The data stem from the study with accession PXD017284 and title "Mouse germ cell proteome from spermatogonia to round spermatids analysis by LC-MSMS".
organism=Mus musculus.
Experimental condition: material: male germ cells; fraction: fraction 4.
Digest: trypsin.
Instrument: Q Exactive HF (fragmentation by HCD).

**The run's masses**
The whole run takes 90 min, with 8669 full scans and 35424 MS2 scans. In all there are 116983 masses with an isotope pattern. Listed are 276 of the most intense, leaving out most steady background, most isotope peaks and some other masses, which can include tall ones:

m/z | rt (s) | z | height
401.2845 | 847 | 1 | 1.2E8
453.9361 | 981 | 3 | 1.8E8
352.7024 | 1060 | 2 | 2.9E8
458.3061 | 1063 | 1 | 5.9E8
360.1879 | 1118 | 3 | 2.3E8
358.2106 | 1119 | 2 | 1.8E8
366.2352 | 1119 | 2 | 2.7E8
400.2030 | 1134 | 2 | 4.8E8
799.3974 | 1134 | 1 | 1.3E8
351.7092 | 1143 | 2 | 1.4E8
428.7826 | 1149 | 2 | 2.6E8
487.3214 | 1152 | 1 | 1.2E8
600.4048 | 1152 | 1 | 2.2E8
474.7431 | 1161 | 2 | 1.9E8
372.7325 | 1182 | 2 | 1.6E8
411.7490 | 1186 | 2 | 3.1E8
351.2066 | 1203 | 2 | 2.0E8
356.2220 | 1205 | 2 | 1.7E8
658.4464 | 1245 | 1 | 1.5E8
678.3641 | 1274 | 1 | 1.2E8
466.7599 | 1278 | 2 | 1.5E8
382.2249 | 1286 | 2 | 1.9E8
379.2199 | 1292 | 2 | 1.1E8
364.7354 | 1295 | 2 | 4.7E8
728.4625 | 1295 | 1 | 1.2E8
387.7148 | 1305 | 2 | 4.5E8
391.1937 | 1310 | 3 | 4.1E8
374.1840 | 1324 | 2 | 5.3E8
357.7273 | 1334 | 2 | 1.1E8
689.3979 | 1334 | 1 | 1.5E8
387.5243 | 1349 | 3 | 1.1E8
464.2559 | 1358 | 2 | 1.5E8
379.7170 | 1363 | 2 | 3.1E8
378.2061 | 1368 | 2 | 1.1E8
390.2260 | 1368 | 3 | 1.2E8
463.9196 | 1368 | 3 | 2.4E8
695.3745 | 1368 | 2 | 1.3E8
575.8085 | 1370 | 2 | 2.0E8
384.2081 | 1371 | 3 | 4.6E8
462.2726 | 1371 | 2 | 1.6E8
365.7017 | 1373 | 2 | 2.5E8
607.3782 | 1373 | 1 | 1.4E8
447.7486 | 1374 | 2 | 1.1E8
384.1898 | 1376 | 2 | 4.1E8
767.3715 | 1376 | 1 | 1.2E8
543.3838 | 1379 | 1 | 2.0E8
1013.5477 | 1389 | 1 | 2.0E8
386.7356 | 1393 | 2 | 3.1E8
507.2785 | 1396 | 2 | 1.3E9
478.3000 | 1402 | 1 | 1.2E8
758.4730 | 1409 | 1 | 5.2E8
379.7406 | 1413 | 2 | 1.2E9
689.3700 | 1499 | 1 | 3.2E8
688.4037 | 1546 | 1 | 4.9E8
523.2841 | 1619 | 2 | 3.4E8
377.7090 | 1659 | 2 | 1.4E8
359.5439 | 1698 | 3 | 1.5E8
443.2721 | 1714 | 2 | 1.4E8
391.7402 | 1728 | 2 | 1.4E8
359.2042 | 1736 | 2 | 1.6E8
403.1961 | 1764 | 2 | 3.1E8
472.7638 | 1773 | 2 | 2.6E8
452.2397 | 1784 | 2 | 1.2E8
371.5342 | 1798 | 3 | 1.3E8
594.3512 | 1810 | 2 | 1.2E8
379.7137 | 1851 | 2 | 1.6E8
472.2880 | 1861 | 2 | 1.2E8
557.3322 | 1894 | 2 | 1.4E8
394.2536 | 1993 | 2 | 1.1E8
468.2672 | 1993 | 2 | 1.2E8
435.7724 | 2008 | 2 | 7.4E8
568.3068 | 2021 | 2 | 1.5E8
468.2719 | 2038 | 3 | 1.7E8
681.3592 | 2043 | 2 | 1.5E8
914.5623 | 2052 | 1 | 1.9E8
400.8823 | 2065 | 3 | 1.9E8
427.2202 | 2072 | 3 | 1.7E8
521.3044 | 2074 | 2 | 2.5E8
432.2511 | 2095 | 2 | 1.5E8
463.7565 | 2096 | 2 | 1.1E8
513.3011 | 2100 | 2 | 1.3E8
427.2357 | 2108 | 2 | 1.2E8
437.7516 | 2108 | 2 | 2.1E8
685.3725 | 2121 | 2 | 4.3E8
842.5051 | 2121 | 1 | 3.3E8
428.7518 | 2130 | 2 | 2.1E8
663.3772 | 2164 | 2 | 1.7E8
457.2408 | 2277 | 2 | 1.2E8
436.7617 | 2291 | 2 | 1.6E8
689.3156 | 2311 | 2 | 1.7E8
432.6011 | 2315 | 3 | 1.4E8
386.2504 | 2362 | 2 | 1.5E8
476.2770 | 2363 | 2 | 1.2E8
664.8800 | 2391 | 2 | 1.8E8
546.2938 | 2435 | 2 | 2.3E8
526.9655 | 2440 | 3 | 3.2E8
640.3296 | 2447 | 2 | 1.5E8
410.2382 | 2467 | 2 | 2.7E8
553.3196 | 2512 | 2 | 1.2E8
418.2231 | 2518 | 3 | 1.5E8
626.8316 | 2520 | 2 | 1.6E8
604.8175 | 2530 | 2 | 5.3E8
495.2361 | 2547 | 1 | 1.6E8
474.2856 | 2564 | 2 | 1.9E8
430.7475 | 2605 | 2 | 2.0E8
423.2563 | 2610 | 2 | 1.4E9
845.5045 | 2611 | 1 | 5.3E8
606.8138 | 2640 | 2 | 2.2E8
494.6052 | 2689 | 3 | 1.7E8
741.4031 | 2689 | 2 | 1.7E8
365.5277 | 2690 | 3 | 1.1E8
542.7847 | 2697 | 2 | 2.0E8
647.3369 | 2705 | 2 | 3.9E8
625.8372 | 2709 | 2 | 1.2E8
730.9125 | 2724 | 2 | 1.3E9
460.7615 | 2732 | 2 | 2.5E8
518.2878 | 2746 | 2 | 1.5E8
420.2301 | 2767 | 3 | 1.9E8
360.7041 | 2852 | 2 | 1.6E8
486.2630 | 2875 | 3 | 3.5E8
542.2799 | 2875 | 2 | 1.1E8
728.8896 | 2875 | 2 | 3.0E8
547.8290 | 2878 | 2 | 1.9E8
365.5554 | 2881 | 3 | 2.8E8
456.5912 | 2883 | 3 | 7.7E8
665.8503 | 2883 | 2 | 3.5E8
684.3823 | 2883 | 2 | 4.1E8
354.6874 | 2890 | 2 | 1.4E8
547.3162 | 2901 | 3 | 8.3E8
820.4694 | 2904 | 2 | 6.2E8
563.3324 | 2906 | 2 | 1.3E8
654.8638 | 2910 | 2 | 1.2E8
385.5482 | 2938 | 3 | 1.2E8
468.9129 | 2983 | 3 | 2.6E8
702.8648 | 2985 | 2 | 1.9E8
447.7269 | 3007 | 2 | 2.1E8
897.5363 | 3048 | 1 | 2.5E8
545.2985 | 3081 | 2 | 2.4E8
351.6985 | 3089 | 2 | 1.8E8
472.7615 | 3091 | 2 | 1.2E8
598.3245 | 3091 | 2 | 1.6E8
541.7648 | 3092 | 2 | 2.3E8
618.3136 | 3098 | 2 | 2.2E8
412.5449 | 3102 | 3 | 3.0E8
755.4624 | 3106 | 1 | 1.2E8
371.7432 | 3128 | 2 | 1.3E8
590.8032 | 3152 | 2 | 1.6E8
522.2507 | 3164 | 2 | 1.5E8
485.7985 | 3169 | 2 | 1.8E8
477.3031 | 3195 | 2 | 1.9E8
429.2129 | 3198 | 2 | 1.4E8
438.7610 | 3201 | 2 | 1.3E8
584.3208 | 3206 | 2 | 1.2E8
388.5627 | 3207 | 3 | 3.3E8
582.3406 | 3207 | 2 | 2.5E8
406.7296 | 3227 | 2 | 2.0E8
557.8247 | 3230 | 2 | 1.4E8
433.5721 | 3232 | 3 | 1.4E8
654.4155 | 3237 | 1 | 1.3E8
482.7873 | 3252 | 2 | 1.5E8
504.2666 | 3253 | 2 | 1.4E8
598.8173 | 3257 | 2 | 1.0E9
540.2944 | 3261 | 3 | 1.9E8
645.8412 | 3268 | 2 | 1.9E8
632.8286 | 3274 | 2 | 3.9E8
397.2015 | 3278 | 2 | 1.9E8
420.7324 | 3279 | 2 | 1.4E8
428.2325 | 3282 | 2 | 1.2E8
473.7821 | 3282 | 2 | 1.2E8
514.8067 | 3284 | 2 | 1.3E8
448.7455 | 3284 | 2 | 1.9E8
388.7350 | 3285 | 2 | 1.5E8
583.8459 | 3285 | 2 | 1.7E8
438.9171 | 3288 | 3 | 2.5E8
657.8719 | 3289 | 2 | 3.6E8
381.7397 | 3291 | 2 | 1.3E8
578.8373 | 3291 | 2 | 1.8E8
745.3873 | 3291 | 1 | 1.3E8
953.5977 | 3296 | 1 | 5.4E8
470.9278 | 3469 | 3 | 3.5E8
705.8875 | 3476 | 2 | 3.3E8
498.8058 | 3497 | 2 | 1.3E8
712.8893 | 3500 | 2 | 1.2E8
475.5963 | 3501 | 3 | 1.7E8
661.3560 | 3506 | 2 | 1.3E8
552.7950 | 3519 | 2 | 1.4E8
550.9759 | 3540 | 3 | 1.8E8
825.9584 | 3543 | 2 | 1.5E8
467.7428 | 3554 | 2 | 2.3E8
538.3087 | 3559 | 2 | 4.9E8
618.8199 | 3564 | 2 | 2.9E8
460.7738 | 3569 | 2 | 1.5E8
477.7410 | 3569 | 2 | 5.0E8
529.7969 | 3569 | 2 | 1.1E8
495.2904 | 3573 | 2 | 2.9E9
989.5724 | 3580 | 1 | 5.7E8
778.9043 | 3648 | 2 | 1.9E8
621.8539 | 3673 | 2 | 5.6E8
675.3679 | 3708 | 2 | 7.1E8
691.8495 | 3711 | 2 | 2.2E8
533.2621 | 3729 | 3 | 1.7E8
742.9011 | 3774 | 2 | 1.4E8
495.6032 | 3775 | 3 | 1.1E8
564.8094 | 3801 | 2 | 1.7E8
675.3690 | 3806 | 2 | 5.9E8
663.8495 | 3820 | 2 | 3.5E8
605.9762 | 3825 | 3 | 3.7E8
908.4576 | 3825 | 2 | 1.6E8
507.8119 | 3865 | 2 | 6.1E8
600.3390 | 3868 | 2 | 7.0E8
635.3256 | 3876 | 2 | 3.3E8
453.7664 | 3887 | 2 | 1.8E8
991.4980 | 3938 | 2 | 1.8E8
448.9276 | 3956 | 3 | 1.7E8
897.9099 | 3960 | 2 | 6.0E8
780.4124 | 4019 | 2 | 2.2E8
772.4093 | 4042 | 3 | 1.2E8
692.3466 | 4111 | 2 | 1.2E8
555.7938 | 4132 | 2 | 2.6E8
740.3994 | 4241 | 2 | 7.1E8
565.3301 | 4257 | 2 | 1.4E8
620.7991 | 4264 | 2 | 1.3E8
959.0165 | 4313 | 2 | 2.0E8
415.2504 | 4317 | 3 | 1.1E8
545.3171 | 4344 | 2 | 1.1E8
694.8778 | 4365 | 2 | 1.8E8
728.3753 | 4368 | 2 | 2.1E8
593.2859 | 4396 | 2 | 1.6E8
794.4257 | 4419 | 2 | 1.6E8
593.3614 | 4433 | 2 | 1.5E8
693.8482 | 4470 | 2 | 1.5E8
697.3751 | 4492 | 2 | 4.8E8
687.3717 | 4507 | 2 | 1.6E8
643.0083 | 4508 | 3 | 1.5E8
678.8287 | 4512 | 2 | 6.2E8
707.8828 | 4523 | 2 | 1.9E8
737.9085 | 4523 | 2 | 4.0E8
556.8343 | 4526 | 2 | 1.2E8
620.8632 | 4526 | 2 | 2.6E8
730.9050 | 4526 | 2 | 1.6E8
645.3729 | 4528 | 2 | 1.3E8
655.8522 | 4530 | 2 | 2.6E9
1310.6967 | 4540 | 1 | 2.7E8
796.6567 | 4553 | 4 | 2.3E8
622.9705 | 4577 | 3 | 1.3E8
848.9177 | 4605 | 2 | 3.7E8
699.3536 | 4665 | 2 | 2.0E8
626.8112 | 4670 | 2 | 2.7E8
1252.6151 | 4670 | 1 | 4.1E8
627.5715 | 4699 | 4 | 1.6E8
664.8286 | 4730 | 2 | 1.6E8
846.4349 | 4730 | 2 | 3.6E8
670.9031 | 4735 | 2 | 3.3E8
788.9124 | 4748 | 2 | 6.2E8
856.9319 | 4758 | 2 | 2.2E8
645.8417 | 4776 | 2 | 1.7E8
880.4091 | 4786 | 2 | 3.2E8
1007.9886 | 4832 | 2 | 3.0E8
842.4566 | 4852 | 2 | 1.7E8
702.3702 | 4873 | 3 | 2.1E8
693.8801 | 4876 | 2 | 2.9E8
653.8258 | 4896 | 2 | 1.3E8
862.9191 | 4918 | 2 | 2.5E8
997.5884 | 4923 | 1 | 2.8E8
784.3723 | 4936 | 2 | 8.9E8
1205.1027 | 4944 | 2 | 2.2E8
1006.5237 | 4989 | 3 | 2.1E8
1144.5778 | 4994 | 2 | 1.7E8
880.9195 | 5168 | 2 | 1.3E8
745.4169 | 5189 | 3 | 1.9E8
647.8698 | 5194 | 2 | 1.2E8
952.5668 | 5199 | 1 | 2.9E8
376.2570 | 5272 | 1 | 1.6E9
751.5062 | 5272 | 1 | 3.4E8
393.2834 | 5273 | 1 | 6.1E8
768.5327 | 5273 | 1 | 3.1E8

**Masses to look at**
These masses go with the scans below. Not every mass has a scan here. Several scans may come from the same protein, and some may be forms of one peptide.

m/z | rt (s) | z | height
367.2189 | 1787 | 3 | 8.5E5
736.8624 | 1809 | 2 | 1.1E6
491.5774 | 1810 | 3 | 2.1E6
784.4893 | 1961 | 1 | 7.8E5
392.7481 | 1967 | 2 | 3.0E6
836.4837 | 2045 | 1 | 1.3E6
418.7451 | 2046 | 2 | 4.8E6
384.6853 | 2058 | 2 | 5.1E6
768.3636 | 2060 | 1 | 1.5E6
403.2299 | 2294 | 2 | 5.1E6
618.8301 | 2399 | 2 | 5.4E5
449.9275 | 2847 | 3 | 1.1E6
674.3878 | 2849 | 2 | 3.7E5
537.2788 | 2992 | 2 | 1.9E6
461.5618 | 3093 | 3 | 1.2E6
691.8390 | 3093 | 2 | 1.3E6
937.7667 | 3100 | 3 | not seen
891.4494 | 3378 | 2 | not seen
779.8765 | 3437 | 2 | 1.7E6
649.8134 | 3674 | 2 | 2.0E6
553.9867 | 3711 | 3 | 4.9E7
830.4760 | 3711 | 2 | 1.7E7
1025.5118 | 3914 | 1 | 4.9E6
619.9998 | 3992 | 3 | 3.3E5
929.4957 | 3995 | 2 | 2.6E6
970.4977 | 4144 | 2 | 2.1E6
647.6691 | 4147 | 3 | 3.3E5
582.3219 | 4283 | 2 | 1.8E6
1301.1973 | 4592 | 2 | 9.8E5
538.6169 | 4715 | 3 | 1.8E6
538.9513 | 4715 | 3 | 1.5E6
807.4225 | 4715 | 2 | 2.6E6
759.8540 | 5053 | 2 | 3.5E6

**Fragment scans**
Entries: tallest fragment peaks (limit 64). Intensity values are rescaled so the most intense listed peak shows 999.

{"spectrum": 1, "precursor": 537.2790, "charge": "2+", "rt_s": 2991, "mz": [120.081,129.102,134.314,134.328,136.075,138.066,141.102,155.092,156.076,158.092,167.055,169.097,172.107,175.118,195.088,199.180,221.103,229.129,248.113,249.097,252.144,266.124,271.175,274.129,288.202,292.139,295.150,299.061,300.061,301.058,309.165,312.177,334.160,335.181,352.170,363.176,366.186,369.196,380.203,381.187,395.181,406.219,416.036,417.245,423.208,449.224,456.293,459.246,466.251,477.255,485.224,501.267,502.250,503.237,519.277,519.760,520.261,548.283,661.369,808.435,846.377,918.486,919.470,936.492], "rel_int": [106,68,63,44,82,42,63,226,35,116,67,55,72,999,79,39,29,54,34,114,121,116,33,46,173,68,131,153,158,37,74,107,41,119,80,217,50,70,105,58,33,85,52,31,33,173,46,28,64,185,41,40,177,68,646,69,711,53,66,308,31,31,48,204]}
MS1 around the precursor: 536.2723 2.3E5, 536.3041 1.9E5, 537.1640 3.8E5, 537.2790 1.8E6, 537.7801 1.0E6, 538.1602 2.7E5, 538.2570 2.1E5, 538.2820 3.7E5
Best hit: HQFLMELR
How sure: very high
Other contenders: -
From: Inactive glycosyltransferase 25 family member 3 (Cercam, A3KGW5)
Annotated peaks:
175.118: y(1)
288.202: y(2)
417.245: y(3)
548.283: y(4)
661.369: y(5)
808.435: y(6)
936.492: y(7)
266.124: b(2)
158.092: y(1)-NH3
271.175: y(2)-NH3
918.486: y(7)-H2O
919.470: y(7)-NH3
248.113: b(2)-H2O
249.097: b(2)-NH3
395.181: b(3)-H2O
120.081: imm(F)

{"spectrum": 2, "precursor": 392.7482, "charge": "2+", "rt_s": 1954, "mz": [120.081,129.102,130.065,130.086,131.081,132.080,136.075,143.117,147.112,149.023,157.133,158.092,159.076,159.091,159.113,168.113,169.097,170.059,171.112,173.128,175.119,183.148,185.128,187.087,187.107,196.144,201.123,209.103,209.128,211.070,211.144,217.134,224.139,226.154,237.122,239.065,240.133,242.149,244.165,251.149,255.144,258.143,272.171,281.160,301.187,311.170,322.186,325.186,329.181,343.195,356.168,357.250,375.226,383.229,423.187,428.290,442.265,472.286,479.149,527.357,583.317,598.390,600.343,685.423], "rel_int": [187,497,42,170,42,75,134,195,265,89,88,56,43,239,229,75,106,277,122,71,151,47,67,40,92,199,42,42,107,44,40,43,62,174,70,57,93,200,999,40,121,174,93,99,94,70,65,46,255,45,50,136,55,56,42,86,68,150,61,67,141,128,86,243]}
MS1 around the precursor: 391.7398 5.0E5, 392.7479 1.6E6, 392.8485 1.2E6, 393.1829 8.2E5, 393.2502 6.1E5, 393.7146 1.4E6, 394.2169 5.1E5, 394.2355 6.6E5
Best hit: VSAVALPK
How sure: very high
Other contenders: -
From: Mediator of RNA polymerase II transcription subunit 16 (Med16, Q6PGF3)
Annotated peaks:
147.112: y(1)
244.165: y(2)
357.250: y(3)
428.290: y(4)
527.357: y(5)
598.390: y(6)
685.423: y(7)
187.107: b(2)
258.143: b(3)
129.102: y(1)-H2O
130.086: y(1)-NH3
226.154: y(2)-H2O
169.097: b(2)-H2O
240.133: b(3)-H2O
159.113: a(2)
242.149: AVA internal
329.181: SAVA internal

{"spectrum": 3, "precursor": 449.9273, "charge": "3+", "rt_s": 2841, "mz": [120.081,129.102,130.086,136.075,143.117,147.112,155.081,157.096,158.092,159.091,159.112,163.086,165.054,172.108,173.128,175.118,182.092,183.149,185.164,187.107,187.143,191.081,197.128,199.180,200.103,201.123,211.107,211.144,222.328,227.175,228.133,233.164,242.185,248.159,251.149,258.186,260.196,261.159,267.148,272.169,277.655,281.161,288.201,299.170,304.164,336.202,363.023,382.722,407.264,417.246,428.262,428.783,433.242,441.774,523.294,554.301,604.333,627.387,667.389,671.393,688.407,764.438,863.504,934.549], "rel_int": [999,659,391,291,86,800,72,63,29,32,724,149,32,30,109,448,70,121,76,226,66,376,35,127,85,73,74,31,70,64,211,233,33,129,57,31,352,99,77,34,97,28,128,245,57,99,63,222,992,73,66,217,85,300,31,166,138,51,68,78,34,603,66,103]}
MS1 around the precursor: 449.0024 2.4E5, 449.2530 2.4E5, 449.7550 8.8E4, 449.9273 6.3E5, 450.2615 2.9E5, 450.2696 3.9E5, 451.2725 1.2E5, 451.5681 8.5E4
Best hit: SVVQAVPLHELR
How sure: very high
Other contenders: -
From: 26S proteasome non-ATPase regulatory subunit 5 (Psmd5, Q8BJY1)
Annotated peaks:
175.118: y(1)
288.201: y(2)
417.246: y(3)
554.301: y(4)
277.655: y(4)++
667.389: y(5)
764.438: y(6)
382.722: y(6)++
863.504: y(7)
934.549: y(8)
187.107: b(2)
158.092: y(1)-NH3
523.294: y(9)-NH3++
159.112: a(2)
299.170: VQA internal

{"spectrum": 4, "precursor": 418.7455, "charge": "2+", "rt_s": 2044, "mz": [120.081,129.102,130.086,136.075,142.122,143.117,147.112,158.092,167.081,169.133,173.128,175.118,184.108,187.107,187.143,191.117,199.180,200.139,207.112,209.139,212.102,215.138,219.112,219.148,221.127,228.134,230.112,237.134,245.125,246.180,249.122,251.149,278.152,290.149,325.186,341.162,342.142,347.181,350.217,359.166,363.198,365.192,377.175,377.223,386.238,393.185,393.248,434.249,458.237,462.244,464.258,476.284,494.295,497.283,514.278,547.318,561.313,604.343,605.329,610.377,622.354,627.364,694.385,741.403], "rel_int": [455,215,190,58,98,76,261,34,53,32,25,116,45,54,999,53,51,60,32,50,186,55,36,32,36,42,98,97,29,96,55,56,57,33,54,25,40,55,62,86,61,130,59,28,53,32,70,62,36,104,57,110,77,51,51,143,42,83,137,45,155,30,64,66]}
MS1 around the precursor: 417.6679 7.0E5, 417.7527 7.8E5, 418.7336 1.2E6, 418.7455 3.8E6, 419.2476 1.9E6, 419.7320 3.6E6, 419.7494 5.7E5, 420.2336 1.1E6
Best hit: TIQTFVK
How sure: very high
Other contenders: -
From: PHD finger protein 23 (Phf23, Q8BSN5)
Annotated peaks:
147.112: y(1)
246.180: y(2)
393.248: y(3)
494.295: y(4)
622.354: y(5)
215.138: b(2)
129.102: y(1)-H2O
130.086: y(1)-NH3
476.284: y(4)-H2O
604.343: y(5)-H2O
605.329: y(5)-NH3
325.186: b(3)-H2O
187.143: a(2)
212.102: QT-H2O internal
221.127: TF-CO internal
230.112: QT internal
249.122: TF internal
120.081: imm(F)

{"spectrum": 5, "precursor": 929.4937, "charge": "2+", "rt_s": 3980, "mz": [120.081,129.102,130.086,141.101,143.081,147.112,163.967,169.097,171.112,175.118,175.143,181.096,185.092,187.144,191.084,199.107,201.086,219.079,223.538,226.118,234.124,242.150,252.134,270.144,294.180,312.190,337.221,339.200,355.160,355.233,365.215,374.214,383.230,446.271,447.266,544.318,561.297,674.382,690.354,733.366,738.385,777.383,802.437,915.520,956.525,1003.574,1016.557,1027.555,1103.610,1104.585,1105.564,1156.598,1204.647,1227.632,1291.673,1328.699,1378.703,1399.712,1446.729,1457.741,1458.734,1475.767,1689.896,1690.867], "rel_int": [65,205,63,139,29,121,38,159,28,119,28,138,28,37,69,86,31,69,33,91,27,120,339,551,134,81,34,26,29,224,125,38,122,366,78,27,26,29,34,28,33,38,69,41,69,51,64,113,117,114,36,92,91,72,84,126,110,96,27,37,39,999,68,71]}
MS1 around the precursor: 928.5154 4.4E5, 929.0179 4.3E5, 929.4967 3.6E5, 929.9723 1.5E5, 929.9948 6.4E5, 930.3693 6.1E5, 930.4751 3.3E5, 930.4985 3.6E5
Best hit: APTLPSSTSTLQLDGLTR
How sure: very high
Other contenders: -
From: Mediator of RNA polymerase II transcription subunit 16 (Med16, Q6PGF3)
Annotated peaks:
175.118: y(1)
446.271: y(4)
561.297: y(5)
674.382: y(6)
802.437: y(7)
915.520: y(8)
1016.557: y(9)
1103.610: y(10)
1204.647: y(11)
1291.673: y(12)
1378.703: y(13)
1475.767: y(14)
738.385: y(14)++
1689.896: y(16)
169.097: b(2)
270.144: b(3)
383.230: b(4)
1457.741: y(14)-H2O
1458.734: y(14)-NH3
252.134: b(3)-H2O
365.215: b(4)-H2O
141.101: a(2)
242.150: a(3)
355.233: a(4)
171.112: GL internal
181.096: PT-H2O internal
185.092: PS internal
199.107: PT internal
294.180: PTL-H2O internal
312.190: PTL internal

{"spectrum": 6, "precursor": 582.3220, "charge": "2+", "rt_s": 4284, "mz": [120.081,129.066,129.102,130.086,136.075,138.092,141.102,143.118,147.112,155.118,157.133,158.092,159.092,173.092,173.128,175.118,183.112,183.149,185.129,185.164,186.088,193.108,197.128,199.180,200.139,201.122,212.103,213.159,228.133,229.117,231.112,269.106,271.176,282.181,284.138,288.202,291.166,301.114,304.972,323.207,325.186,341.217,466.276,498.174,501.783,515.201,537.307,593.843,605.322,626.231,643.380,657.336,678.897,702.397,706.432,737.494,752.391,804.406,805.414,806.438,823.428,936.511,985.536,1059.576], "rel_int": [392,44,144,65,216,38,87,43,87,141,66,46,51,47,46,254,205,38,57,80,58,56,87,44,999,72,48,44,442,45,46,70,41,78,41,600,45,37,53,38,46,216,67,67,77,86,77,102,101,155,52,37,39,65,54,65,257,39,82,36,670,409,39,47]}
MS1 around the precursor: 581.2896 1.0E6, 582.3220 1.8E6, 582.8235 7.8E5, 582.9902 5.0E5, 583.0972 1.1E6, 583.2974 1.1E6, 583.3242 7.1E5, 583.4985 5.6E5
Best hit: NLIAFTTDLR
How sure: very high
Other contenders: -
From: Mediator of RNA polymerase II transcription subunit 16 (Med16, Q6PGF3)
Annotated peaks:
175.118: y(1)
288.202: y(2)
605.322: y(5)
752.391: y(6)
823.428: y(7)
936.511: y(8)
228.133: b(2)
341.217: b(3)
158.092: y(1)-NH3
271.176: y(2)-NH3
805.414: y(7)-H2O
323.207: b(3)-H2O
200.139: a(2)
157.133: IA-CO internal
185.129: IA internal
201.122: DL-CO internal
229.117: DL internal
120.081: imm(F)

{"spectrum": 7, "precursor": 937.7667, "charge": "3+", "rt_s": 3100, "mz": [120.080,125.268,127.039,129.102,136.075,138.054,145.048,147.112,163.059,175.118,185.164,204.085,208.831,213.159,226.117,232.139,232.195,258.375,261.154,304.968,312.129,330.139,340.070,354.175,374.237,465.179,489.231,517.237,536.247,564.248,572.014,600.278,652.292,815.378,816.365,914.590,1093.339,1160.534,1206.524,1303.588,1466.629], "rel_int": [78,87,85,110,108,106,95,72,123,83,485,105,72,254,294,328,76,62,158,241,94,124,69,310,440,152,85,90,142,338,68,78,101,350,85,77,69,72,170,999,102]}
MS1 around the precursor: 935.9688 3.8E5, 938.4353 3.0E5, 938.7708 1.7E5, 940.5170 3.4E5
Best hit: VINSQYGTQPQQYPPMYPAHYDGR picked at isotope +1
How sure: high
Other contenders: -
From: Roquin-1 (Rc3h1, Q4VGL6)
Annotated peaks:
175.118: y(1)
232.139: y(2)
815.378: y(7)
1206.524: y(10)
1303.588: y(11)
652.292: y(11)++
1466.629: y(12)
213.159: b(2)
330.139: y(3)-NH3
185.164: a(2)
226.117: QP internal
354.175: QPQ internal
517.237: PQQY internal
136.075: imm(Y)

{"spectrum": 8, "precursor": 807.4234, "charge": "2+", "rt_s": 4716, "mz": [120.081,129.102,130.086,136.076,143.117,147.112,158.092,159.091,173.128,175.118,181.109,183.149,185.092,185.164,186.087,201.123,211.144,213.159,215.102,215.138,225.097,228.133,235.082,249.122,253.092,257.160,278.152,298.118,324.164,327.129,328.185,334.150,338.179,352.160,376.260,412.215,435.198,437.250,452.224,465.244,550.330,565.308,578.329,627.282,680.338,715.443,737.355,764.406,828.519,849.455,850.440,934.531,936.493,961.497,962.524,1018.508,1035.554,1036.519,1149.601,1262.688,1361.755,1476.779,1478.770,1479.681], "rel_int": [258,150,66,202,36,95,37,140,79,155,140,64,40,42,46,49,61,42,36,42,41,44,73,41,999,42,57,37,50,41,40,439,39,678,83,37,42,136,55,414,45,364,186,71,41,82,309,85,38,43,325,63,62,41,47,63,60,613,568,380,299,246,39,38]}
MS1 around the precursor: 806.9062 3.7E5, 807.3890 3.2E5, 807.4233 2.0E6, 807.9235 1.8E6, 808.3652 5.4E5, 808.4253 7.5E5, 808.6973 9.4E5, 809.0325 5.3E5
Best hit: HDVILWLGDLNYR
How sure: very high
Other contenders: -
From: Type II inositol 1,4,5-trisphosphate 5-phosphatase (Inpp5b, Q8K337)
Annotated peaks:
175.118: y(1)
338.179: y(2)
452.224: y(3)
565.308: y(4)
680.338: y(5)
737.355: y(6)
850.440: y(7)
1036.519: y(8)
1149.601: y(9)
1262.688: y(10)
1361.755: y(11)
1476.779: y(12)
253.092: b(2)
352.160: b(3)
465.244: b(4)
578.329: b(5)
764.406: b(6)
158.092: y(1)-NH3
435.198: y(3)-NH3
1018.508: y(8)-H2O
235.082: b(2)-H2O
334.150: b(3)-H2O
225.097: a(2)
324.164: a(3)
437.250: a(4)
550.330: a(5)
185.164: VI-CO internal
213.159: VI internal
215.102: DV internal
228.133: LN internal
328.185: DVI internal
136.076: imm(Y)
159.091: imm(W)

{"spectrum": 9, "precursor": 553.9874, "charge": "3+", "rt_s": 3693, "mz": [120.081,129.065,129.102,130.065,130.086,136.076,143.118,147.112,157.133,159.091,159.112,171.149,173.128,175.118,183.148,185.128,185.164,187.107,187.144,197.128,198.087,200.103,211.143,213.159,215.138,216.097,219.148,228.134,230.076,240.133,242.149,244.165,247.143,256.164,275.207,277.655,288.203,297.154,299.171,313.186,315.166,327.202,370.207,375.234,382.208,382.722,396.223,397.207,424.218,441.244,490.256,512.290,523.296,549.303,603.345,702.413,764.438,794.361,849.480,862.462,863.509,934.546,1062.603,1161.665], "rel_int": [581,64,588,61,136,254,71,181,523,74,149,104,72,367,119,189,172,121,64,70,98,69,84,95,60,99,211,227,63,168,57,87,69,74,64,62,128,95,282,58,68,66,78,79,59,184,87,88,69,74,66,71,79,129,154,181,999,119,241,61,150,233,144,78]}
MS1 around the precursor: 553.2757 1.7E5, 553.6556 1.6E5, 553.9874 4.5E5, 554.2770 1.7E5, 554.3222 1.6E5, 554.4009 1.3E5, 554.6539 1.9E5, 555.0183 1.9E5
Compared with scan 3, this peptide measures about 312.18 Da heavier. Recurring here: that scan's y(1), y(2), y(4)++, y(6), y(6)++, y(7) and y(8).
Best hit: ALQSVVQAVPLHELR
How sure: very high
Other contenders: -
From: 26S proteasome non-ATPase regulatory subunit 5 (Psmd5, Q8BJY1)
Annotated peaks:
175.118: y(1)
288.203: y(2)
277.655: y(4)++
764.438: y(6)
382.722: y(6)++
863.509: y(7)
934.546: y(8)
1062.603: y(9)
1161.665: y(10)
185.128: b(2)
313.186: b(3)
523.296: y(9)-NH3++
382.208: b(4)-H2O
157.133: a(2)
297.154: QSV-H2O internal
299.171: VQA internal
315.166: QSV internal
327.202: VVQ internal
396.223: QAVP internal
Apparently also in the isolation window: ASVFVLDTVR [z=2] - y(3) 375.234, y(4) 490.256, y(5) 603.345, y(6) 702.413, y(7) 849.480

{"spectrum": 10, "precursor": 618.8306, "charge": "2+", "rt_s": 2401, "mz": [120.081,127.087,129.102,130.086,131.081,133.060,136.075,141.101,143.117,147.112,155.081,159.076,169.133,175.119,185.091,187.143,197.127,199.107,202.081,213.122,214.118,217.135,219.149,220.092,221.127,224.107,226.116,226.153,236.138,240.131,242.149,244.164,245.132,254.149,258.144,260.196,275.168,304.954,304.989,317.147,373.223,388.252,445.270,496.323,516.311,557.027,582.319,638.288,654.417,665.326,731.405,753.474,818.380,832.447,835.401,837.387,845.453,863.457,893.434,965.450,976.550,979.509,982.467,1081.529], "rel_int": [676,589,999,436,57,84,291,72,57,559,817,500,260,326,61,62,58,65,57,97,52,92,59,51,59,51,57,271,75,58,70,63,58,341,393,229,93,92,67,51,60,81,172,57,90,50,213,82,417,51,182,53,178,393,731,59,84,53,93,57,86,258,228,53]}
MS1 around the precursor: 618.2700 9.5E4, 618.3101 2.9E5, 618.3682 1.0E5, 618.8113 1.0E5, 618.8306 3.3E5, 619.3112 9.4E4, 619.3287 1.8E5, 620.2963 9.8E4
Best hit: TGVFTNTAGLQK
How sure: very high
Other contenders: -
From: Regulator of telomere elongation helicase 1 (Rtel1, Q0VGM9)
Annotated peaks:
147.112: y(1)
275.168: y(2)
388.252: y(3)
445.270: y(4)
516.311: y(5)
731.405: y(7)
832.447: y(8)
979.509: y(9)
159.076: b(2)
258.144: b(3)
129.102: y(1)-H2O
130.086: y(1)-NH3
240.131: b(3)-H2O
131.081: a(2)
242.149: AGL internal
120.081: imm(F)

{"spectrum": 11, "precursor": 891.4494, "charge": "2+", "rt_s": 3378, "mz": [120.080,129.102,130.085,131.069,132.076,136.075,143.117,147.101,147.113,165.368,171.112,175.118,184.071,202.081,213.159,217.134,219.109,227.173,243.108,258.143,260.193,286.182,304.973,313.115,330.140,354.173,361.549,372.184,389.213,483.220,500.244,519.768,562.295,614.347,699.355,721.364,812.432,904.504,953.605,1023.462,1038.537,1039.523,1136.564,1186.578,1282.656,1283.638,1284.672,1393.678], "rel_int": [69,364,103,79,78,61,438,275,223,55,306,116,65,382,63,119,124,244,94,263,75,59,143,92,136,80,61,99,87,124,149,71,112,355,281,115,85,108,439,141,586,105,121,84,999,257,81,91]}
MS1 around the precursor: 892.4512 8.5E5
Best hit: GISNQPFPELHC[Carbamidomethyl]AALK
How sure: very high
Other contenders: -
From: 26S proteasome non-ATPase regulatory subunit 5 (Psmd5, Q8BJY1)
Annotated peaks:
147.113: y(1)
260.193: y(2)
562.295: y(5)
699.355: y(6)
812.432: y(7)
1038.537: y(9)
519.768: y(9)++
1282.656: y(11)
171.112: b(2)
258.143: b(3)
372.184: b(4)
500.244: b(5)
129.102: y(1)-H2O
130.085: y(1)-NH3
1393.678: y(12)-NH3
354.173: b(4)-H2O
483.220: b(5)-NH3
143.117: a(2)
184.071: SN-H2O internal
202.081: SN internal
243.108: NQ internal
330.140: SNQ internal
721.364: PFPELH internal
120.080: imm(F)

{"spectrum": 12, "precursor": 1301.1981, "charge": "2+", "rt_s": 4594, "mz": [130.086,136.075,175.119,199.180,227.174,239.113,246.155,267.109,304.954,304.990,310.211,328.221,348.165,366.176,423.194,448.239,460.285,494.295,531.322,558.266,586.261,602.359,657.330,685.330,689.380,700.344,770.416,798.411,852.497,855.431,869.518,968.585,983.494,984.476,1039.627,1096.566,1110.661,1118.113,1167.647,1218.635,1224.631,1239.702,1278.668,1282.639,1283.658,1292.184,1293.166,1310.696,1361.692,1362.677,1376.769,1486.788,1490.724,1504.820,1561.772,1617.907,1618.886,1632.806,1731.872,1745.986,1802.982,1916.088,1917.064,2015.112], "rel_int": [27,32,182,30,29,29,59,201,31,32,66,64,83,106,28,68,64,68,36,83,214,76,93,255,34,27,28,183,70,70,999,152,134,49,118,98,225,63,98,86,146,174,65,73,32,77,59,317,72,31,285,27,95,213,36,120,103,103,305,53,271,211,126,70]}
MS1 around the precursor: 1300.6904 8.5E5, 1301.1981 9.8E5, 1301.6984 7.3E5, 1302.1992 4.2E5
Best hit: HEVGYVLGQLQHEAAVPGLAATLAR picked at isotope +1
How sure: very high
Other contenders: -
From: Deoxyhypusine hydroxylase (Dohh, Q99LN9)
Annotated peaks:
175.119: y(1)
246.155: y(2)
460.285: y(4)
531.322: y(5)
602.359: y(6)
869.518: y(9)
968.585: y(10)
1039.627: y(11)
1110.661: y(12)
1239.702: y(13)
1376.769: y(14)
1504.820: y(15)
1617.907: y(16)
1802.982: y(18)
1916.088: y(19)
2015.112: y(20)
1118.113: y(22)++
1167.647: y(23)++
267.109: b(2)
366.176: b(3)
423.194: b(4)
586.261: b(5)
685.330: b(6)
798.411: b(7)
855.431: b(8)
983.494: b(9)
1096.566: b(10)
1224.631: b(11)
1361.692: b(12)
1490.724: b(13)
1561.772: b(14)
1632.806: b(15)
1731.872: b(16)
852.497: y(9)-NH3
348.165: b(3)-H2O
239.113: a(2)
558.266: a(5)
657.330: a(6)
770.416: a(7)
1292.184: precursor-NH3++
136.075: imm(Y)

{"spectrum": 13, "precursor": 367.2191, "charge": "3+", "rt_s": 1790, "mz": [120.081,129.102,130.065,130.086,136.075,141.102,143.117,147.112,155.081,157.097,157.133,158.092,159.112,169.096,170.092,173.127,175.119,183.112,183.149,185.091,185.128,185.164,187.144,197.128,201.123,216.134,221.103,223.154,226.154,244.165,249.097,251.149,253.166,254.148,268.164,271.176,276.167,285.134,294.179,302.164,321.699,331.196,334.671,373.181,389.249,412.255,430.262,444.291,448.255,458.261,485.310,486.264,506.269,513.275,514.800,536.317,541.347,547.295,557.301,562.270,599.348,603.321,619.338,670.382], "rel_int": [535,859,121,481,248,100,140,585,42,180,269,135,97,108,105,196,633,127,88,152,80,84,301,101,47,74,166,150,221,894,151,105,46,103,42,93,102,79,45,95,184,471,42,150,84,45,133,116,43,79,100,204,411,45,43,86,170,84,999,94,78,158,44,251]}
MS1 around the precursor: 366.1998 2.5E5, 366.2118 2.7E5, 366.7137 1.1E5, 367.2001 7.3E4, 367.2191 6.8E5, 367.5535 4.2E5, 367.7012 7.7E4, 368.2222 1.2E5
Best hit: ALRTDLVSPK
How sure: very high
Other contenders: -
From: Sphingomyelin phosphodiesterase 4 (Smpd4, Q6ZPR5)
Annotated peaks:
147.112: y(1)
244.165: y(2)
331.196: y(3)
430.262: y(4)
458.261: y(8)++
514.800: y(9)++
185.128: b(2)
557.301: b(5)
670.382: b(6)
129.102: y(1)-H2O
130.086: y(1)-NH3
226.154: y(2)-H2O
157.097: y(3)-H2O++
412.255: y(4)-H2O
157.133: a(2)
373.181: RTD internal
486.264: LRTD internal

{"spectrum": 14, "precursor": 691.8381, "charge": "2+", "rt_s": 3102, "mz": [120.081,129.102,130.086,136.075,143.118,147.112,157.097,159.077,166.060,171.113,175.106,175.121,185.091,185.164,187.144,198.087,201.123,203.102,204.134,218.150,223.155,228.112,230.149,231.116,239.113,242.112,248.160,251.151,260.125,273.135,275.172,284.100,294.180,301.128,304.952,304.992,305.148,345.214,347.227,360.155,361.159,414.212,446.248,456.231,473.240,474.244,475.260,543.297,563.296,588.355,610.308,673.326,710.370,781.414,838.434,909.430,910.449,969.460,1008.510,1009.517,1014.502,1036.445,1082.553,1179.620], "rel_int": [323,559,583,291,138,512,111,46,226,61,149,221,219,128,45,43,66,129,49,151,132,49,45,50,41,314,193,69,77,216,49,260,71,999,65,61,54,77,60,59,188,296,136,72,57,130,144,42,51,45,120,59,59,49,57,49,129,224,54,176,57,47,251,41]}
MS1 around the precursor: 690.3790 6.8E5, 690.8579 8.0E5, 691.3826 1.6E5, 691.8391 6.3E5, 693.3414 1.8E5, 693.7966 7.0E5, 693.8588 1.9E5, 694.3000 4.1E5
Best hit: YHLMQFSEVTK
How sure: very high
Other contenders: -
From: PCI domain-containing protein 2 (Pcid2, Q8BFV2)
Annotated peaks:
147.112: y(1)
248.160: y(2)
347.227: y(3)
563.296: y(5)
710.370: y(6)
838.434: y(7)
969.460: y(8)
1082.553: y(9)
610.308: y(10)++
301.128: b(2)
414.212: b(3)
1036.445: b(8)
129.102: y(1)-H2O
130.086: y(1)-NH3
230.149: y(2)-H2O
273.135: a(2)
201.123: VT internal
223.155: HL-CO internal
251.151: HL internal
120.081: imm(F)
136.075: imm(Y)

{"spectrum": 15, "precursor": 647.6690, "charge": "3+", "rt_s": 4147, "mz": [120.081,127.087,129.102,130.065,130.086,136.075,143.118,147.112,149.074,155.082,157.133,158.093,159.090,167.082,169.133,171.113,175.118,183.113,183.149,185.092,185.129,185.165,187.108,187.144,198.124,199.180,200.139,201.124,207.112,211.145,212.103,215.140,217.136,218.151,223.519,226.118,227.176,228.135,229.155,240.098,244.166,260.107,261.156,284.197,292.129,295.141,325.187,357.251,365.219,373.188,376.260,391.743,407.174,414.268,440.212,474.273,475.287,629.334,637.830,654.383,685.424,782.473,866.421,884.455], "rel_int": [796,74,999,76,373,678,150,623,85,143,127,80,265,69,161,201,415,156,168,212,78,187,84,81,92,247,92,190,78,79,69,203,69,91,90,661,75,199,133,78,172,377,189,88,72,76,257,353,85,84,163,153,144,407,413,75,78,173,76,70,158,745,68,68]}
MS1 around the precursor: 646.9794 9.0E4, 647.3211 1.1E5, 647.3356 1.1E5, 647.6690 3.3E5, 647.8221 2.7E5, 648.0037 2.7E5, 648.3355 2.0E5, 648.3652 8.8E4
Best hit: MQFPQVDPSQPPLTINK picked at isotope +1
How sure: high
Other contenders: -
From: Type II inositol 1,4,5-trisphosphate 5-phosphatase (Inpp5b, Q8K337)
Annotated peaks:
147.112: y(1)
261.156: y(2)
475.287: y(4)
685.424: y(6)
782.473: y(7)
391.743: y(7)++
260.107: b(2)
407.174: b(3)
129.102: y(1)-H2O
130.086: y(1)-NH3
325.187: PQV internal
373.188: QFP internal
440.212: PQVD internal
120.081: imm(F)

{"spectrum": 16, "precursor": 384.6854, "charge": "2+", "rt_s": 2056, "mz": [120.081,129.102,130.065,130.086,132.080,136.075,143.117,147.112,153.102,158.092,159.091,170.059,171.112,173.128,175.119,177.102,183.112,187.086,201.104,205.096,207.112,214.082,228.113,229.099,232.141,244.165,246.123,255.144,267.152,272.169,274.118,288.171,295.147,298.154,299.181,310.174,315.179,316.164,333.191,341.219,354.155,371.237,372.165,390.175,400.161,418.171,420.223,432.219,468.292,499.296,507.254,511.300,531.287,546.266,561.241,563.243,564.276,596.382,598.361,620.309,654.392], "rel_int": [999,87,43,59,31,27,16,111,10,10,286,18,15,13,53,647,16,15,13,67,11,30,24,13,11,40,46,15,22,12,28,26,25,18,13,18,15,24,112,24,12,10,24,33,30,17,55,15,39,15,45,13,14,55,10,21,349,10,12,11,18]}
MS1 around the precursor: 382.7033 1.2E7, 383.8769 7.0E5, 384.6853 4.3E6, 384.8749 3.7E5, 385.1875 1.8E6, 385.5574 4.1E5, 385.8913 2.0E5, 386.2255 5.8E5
Best hit: GFGSSWK
How sure: very high
Other contenders: -
From: Vacuolar protein sorting-associated protein 52 homolog (Vps52, Q8C754)
Annotated peaks:
147.112: y(1)
333.191: y(2)
420.223: y(3)
507.254: y(4)
564.276: y(5)
205.096: b(2)
129.102: y(1)-H2O
130.086: y(1)-NH3
315.179: y(2)-H2O
316.164: y(2)-NH3
546.266: y(5)-H2O
187.086: b(2)-H2O
418.171: b(5)-H2O
177.102: a(2)
246.123: SW-CO internal
274.118: SW internal
120.081: imm(F)
159.091: imm(W)

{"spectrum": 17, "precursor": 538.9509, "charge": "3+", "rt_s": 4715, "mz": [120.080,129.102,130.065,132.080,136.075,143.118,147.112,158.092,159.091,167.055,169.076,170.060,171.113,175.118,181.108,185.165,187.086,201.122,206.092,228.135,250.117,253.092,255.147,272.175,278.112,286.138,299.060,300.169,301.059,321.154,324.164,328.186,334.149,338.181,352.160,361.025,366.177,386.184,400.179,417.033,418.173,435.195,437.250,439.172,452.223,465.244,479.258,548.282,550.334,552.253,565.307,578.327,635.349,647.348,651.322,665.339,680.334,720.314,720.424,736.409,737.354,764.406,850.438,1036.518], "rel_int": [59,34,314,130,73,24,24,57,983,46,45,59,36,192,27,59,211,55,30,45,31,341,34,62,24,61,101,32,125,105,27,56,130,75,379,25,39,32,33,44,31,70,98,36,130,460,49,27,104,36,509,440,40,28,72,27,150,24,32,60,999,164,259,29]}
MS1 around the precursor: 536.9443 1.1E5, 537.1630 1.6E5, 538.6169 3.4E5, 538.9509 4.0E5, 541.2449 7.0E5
Best hit: HDVILWLGDLNYR picked at isotope +1
How sure: very high
Other contenders: -
From: Type II inositol 1,4,5-trisphosphate 5-phosphatase (Inpp5b, Q8K337)
Annotated peaks:
175.118: y(1)
338.181: y(2)
452.223: y(3)
565.307: y(4)
680.334: y(5)
737.354: y(6)
850.438: y(7)
1036.518: y(8)
253.092: b(2)
352.160: b(3)
465.244: b(4)
578.327: b(5)
764.406: b(6)
158.092: y(1)-NH3
321.154: y(2)-NH3
435.195: y(3)-NH3
548.282: y(4)-NH3
334.149: b(3)-H2O
324.164: a(3)
437.250: a(4)
550.334: a(5)
736.409: a(6)
143.118: LG-CO internal
171.113: LG internal
228.135: LN internal
250.117: NY-CO internal
272.175: LW-CO internal
278.112: NY internal
286.138: LGD internal
300.169: LW internal
328.186: DVI internal
400.179: GDLN internal
136.075: imm(Y)
159.091: imm(W)

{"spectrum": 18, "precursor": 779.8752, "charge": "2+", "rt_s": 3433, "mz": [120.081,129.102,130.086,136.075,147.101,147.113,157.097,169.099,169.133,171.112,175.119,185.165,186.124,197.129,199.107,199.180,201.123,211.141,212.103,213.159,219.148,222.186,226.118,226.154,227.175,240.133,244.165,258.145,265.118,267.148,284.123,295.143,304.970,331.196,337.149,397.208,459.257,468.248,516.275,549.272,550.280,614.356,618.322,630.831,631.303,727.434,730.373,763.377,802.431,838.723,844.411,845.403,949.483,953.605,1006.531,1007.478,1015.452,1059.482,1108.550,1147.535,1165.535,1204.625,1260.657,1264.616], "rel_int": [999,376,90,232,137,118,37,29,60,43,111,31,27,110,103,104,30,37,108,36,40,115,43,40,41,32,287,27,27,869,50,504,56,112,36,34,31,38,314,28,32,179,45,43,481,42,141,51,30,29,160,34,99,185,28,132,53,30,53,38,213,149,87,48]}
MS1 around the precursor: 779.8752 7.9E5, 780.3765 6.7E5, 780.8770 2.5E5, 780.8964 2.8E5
Best hit: FFVGTYNVN[Deamidated]GQSPK
How sure: very high
Other contenders: -
From: Type II inositol 1,4,5-trisphosphate 5-phosphatase (Inpp5b, Q8K337)
Annotated peaks:
147.113: y(1)
244.165: y(2)
331.196: y(3)
459.257: y(4)
516.275: y(5)
631.303: y(6)
730.373: y(7)
844.411: y(8)
1007.478: y(9)
1165.535: y(11)
1264.616: y(12)
295.143: b(2)
129.102: y(1)-H2O
130.086: y(1)-NH3
226.154: y(2)-H2O
1147.535: y(11)-H2O
267.148: a(2)
157.097: VG internal
240.133: VGT-H2O internal
258.145: VGT internal
265.118: TY internal
120.081: imm(F)
136.075: imm(Y)

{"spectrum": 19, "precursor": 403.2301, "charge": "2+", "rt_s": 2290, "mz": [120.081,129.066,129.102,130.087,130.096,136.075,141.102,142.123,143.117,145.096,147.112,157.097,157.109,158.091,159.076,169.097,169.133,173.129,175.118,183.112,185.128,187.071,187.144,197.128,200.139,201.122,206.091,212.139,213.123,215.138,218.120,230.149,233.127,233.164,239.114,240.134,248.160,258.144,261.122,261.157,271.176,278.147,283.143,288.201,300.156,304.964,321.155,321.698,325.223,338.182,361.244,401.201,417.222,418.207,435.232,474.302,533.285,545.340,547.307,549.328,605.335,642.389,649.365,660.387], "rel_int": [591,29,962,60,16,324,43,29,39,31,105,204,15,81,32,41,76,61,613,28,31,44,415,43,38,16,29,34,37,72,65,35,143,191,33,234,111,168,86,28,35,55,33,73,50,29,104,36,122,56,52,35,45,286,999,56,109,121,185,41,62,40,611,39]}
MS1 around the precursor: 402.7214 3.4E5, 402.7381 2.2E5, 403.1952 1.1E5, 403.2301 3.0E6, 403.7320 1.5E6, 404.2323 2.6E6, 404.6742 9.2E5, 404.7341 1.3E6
Best hit: YPAVSLR
How sure: moderate
Other contenders: GVTIPYR (very low)
Another sequence also explains some of the peaks.
From: Erythroid differentiation-related factor 1 (Edrf1, Q6GQV7) (or a close relative), if the peptide is right
Annotated peaks under the best match:
175.118: y(1)
288.201: y(2)
474.302: y(4)
545.340: y(5)
642.389: y(6)
321.698: y(6)++
261.122: b(2)
157.109: y(1)-H2O
158.091: y(1)-NH3
271.176: y(2)-NH3
233.127: a(2)
136.075: imm(Y)

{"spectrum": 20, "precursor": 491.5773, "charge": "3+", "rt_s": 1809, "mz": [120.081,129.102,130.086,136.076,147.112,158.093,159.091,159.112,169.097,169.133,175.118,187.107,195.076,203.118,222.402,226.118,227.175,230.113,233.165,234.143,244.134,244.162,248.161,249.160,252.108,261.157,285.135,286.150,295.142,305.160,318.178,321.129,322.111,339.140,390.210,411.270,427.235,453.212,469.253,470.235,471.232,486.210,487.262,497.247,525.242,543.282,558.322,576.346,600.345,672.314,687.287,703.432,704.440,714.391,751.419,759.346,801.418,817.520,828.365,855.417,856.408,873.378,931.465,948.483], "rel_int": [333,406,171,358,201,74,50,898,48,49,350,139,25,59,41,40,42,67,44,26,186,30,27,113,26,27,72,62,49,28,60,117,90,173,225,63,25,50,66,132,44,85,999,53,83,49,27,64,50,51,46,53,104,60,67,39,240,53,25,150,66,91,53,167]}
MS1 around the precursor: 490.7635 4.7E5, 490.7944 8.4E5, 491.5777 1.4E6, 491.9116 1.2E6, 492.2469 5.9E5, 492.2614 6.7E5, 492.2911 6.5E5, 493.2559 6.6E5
Best hit: SVSNHFSNLPSQR
How sure: very high
Other contenders: -
From: Interactor of HORMAD1 protein 1 (Iho1, Q6PDM4)
Annotated peaks:
175.118: y(1)
390.210: y(3)
487.262: y(4)
244.134: y(4)++
600.345: y(5)
714.391: y(6)
801.418: y(7)
948.483: y(8)
543.282: y(9)++
187.107: b(2)
525.242: b(5)
672.314: b(6)
759.346: b(7)
873.378: b(8)
158.093: y(1)-NH3
286.150: y(2)-NH3
469.253: y(4)-H2O
470.235: y(4)-NH3
931.465: y(8)-NH3
169.097: b(2)-H2O
159.112: a(2)
497.247: a(5)
252.108: NH internal
285.135: HF internal
321.129: SNH-H2O internal
339.140: SNH internal
486.210: SNHF internal
120.081: imm(F)

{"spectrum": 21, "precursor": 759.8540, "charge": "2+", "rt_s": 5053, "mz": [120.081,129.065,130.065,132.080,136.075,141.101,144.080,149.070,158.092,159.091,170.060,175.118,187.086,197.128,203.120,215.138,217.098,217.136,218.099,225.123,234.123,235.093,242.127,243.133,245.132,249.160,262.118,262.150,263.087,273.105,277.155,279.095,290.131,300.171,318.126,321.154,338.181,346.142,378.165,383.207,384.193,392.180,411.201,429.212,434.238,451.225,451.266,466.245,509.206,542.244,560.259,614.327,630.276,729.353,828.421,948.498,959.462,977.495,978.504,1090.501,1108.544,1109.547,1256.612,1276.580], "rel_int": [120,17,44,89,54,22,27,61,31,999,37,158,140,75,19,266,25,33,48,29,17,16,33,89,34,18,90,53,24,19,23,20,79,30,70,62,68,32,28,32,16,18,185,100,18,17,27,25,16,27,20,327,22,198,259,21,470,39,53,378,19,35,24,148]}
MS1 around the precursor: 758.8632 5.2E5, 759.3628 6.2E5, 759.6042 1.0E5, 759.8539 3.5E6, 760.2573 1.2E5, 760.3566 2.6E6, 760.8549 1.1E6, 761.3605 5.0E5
Best hit: ELWMMVDYLYR
How sure: very high
Other contenders: -
From: Type II inositol 1,4,5-trisphosphate 5-phosphatase (Inpp5b, Q8K337)
Annotated peaks:
175.118: y(1)
338.181: y(2)
451.266: y(3)
614.327: y(4)
729.353: y(5)
828.421: y(6)
959.462: y(7)
1090.501: y(8)
1276.580: y(9)
243.133: b(2)
429.212: b(3)
158.092: y(1)-NH3
321.154: y(2)-NH3
434.238: y(3)-NH3
630.276: y(9)-NH3++
225.123: b(2)-H2O
411.201: b(3)-H2O
542.244: b(4)-H2O
215.138: a(2)
235.093: MM-CO internal
249.160: YL-CO internal
263.087: MM internal
277.155: YL internal
279.095: DY internal
290.131: WM-CO internal
300.171: LW internal
318.126: WM internal
346.142: MVD internal
378.165: VDY internal
392.180: DYL internal
509.206: MVDY internal
136.075: imm(Y)
159.091: imm(W)

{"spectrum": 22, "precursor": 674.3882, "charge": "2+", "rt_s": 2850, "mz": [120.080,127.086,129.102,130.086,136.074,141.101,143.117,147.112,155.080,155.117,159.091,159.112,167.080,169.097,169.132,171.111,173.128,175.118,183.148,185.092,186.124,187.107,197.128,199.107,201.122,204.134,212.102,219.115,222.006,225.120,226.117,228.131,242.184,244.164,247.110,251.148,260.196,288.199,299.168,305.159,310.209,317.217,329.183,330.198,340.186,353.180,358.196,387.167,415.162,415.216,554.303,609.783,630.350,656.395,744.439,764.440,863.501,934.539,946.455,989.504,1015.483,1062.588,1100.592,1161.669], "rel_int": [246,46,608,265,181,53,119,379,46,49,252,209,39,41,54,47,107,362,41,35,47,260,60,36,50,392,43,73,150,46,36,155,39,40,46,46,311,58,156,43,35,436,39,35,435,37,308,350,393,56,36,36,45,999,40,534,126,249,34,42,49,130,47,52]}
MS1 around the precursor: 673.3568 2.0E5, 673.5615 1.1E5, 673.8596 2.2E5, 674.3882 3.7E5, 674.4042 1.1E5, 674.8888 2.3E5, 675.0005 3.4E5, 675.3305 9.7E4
Same neutral mass as scan 3, in a different charge state and at about the same time. Shared peaks include that scan's b(2), y(1), y(2), y(4), y(6), y(7) and y(8).
Best hit: SVVQAVPLHELR
How sure: very high
Other contenders: -
From: 26S proteasome non-ATPase regulatory subunit 5 (Psmd5, Q8BJY1)
Annotated peaks:
175.118: y(1)
288.199: y(2)
554.303: y(4)
764.440: y(6)
863.501: y(7)
934.539: y(8)
1062.588: y(9)
1161.669: y(10)
187.107: b(2)
169.097: b(2)-H2O
159.112: a(2)
299.168: VQA internal
310.209: VPL internal

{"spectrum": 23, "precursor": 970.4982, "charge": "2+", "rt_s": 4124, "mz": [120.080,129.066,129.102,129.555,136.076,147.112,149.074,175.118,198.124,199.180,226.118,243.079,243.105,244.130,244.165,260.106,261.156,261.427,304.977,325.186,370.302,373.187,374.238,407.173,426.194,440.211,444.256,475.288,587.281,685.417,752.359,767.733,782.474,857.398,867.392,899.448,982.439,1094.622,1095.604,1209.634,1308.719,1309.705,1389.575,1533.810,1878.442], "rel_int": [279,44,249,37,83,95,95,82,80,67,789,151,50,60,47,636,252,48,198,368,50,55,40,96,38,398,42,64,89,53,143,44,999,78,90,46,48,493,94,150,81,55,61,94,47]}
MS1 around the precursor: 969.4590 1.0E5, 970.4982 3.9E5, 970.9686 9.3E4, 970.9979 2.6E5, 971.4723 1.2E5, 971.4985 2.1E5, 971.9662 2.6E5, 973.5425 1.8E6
Best hit: MQFPQVDPSQPPLTINK
How sure: very high
Other contenders: -
From: Type II inositol 1,4,5-trisphosphate 5-phosphatase (Inpp5b, Q8K337)
Annotated peaks:
147.112: y(1)
261.156: y(2)
374.238: y(3)
475.288: y(4)
685.417: y(6)
782.474: y(7)
1094.622: y(10)
1209.634: y(11)
1308.719: y(12)
1533.810: y(14)
260.106: b(2)
407.173: b(3)
129.102: y(1)-H2O
244.130: y(2)-NH3
243.079: b(2)-NH3
198.124: PQ-CO internal
226.118: PQ internal
325.186: PQV internal
373.187: QFP internal
440.211: PQVD internal
120.080: imm(F)

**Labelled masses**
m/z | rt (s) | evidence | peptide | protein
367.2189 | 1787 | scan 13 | ALRTDLVSPK | Smpd4
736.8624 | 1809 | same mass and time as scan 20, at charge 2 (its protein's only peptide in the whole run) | SVSNHFSNLPSQR | Iho1 (rests on one peptide)
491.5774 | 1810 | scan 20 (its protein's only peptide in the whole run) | SVSNHFSNLPSQR | Iho1 (rests on one peptide)
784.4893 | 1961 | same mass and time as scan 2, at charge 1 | VSAVALPK | Med16
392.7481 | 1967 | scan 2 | VSAVALPK | Med16
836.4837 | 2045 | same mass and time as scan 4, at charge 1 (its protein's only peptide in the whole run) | TIQTFVK | Phf23 (rests on one peptide)
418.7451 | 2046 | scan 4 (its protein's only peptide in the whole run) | TIQTFVK | Phf23 (rests on one peptide)
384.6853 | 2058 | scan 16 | GFGSSWK | Vps52
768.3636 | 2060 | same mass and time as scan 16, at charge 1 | GFGSSWK | Vps52
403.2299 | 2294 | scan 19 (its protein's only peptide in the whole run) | YPAVSLR (uncertain) | Edrf1 (or a close relative), if the peptide is right (rests on one peptide)
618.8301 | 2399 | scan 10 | TGVFTNTAGLQK | Rtel1
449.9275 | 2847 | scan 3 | SVVQAVPLHELR | Psmd5
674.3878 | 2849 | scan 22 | SVVQAVPLHELR | Psmd5
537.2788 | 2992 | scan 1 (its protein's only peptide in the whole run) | HQFLMELR | Cercam (rests on one peptide)
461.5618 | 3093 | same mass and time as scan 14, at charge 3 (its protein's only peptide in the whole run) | YHLMQFSEVTK | Pcid2 (rests on one peptide)
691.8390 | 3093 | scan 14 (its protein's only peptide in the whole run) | YHLMQFSEVTK | Pcid2 (rests on one peptide)
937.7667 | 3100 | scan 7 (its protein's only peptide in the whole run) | VINSQYGTQPQQYPPMYPAHYDGR picked at isotope +1 | Rc3h1 (rests on one peptide)
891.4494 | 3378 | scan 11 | GISNQPFPELHC[Carbamidomethyl]AALK | Psmd5
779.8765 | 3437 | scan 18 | FFVGTYNVN[Deamidated]GQSPK | Inpp5b
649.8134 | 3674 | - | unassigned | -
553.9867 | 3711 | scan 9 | ALQSVVQAVPLHELR | Psmd5
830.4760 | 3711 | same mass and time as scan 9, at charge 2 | ALQSVVQAVPLHELR | Psmd5
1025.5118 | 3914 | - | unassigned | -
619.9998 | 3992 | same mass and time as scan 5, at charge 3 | APTLPSSTSTLQLDGLTR | Med16
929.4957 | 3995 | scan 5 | APTLPSSTSTLQLDGLTR | Med16
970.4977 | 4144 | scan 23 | MQFPQVDPSQPPLTINK | Inpp5b
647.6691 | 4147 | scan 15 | MQFPQVDPSQPPLTINK picked at isotope +1 | Inpp5b
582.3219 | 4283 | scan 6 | NLIAFTTDLR | Med16
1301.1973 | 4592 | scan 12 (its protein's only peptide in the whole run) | HEVGYVLGQLQHEAAVPGLAATLAR picked at isotope +1 | Dohh (rests on one peptide)
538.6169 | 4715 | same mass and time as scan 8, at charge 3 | HDVILWLGDLNYR | Inpp5b
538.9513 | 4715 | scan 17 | HDVILWLGDLNYR picked at isotope +1 | Inpp5b
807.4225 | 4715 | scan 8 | HDVILWLGDLNYR | Inpp5b
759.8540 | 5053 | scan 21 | ELWMMVDYLYR | Inpp5b

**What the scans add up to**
- Scans 2, 5 and 6: 3 peptides of Mediator of RNA polymerase II transcription subunit 16 (Med16, Q6PGF3). These scans cover residues 31-40, 339-346 and 742-759 of its 828 residues.
- Scans 3, 9, 11 and 22: 3 peptides of 26S proteasome non-ATPase regulatory subunit 5 (Psmd5, Q8BJY1). These scans cover residues 24-38 and 401-416 of its 504 residues.
- Scans 8, 15, 17, 18, 21 and 23: 4 peptides of Type II inositol 1,4,5-trisphosphate 5-phosphatase (Inpp5b, Q8K337). These scans cover residues 347-360, 502-531 and 832-842 of its 993 residues.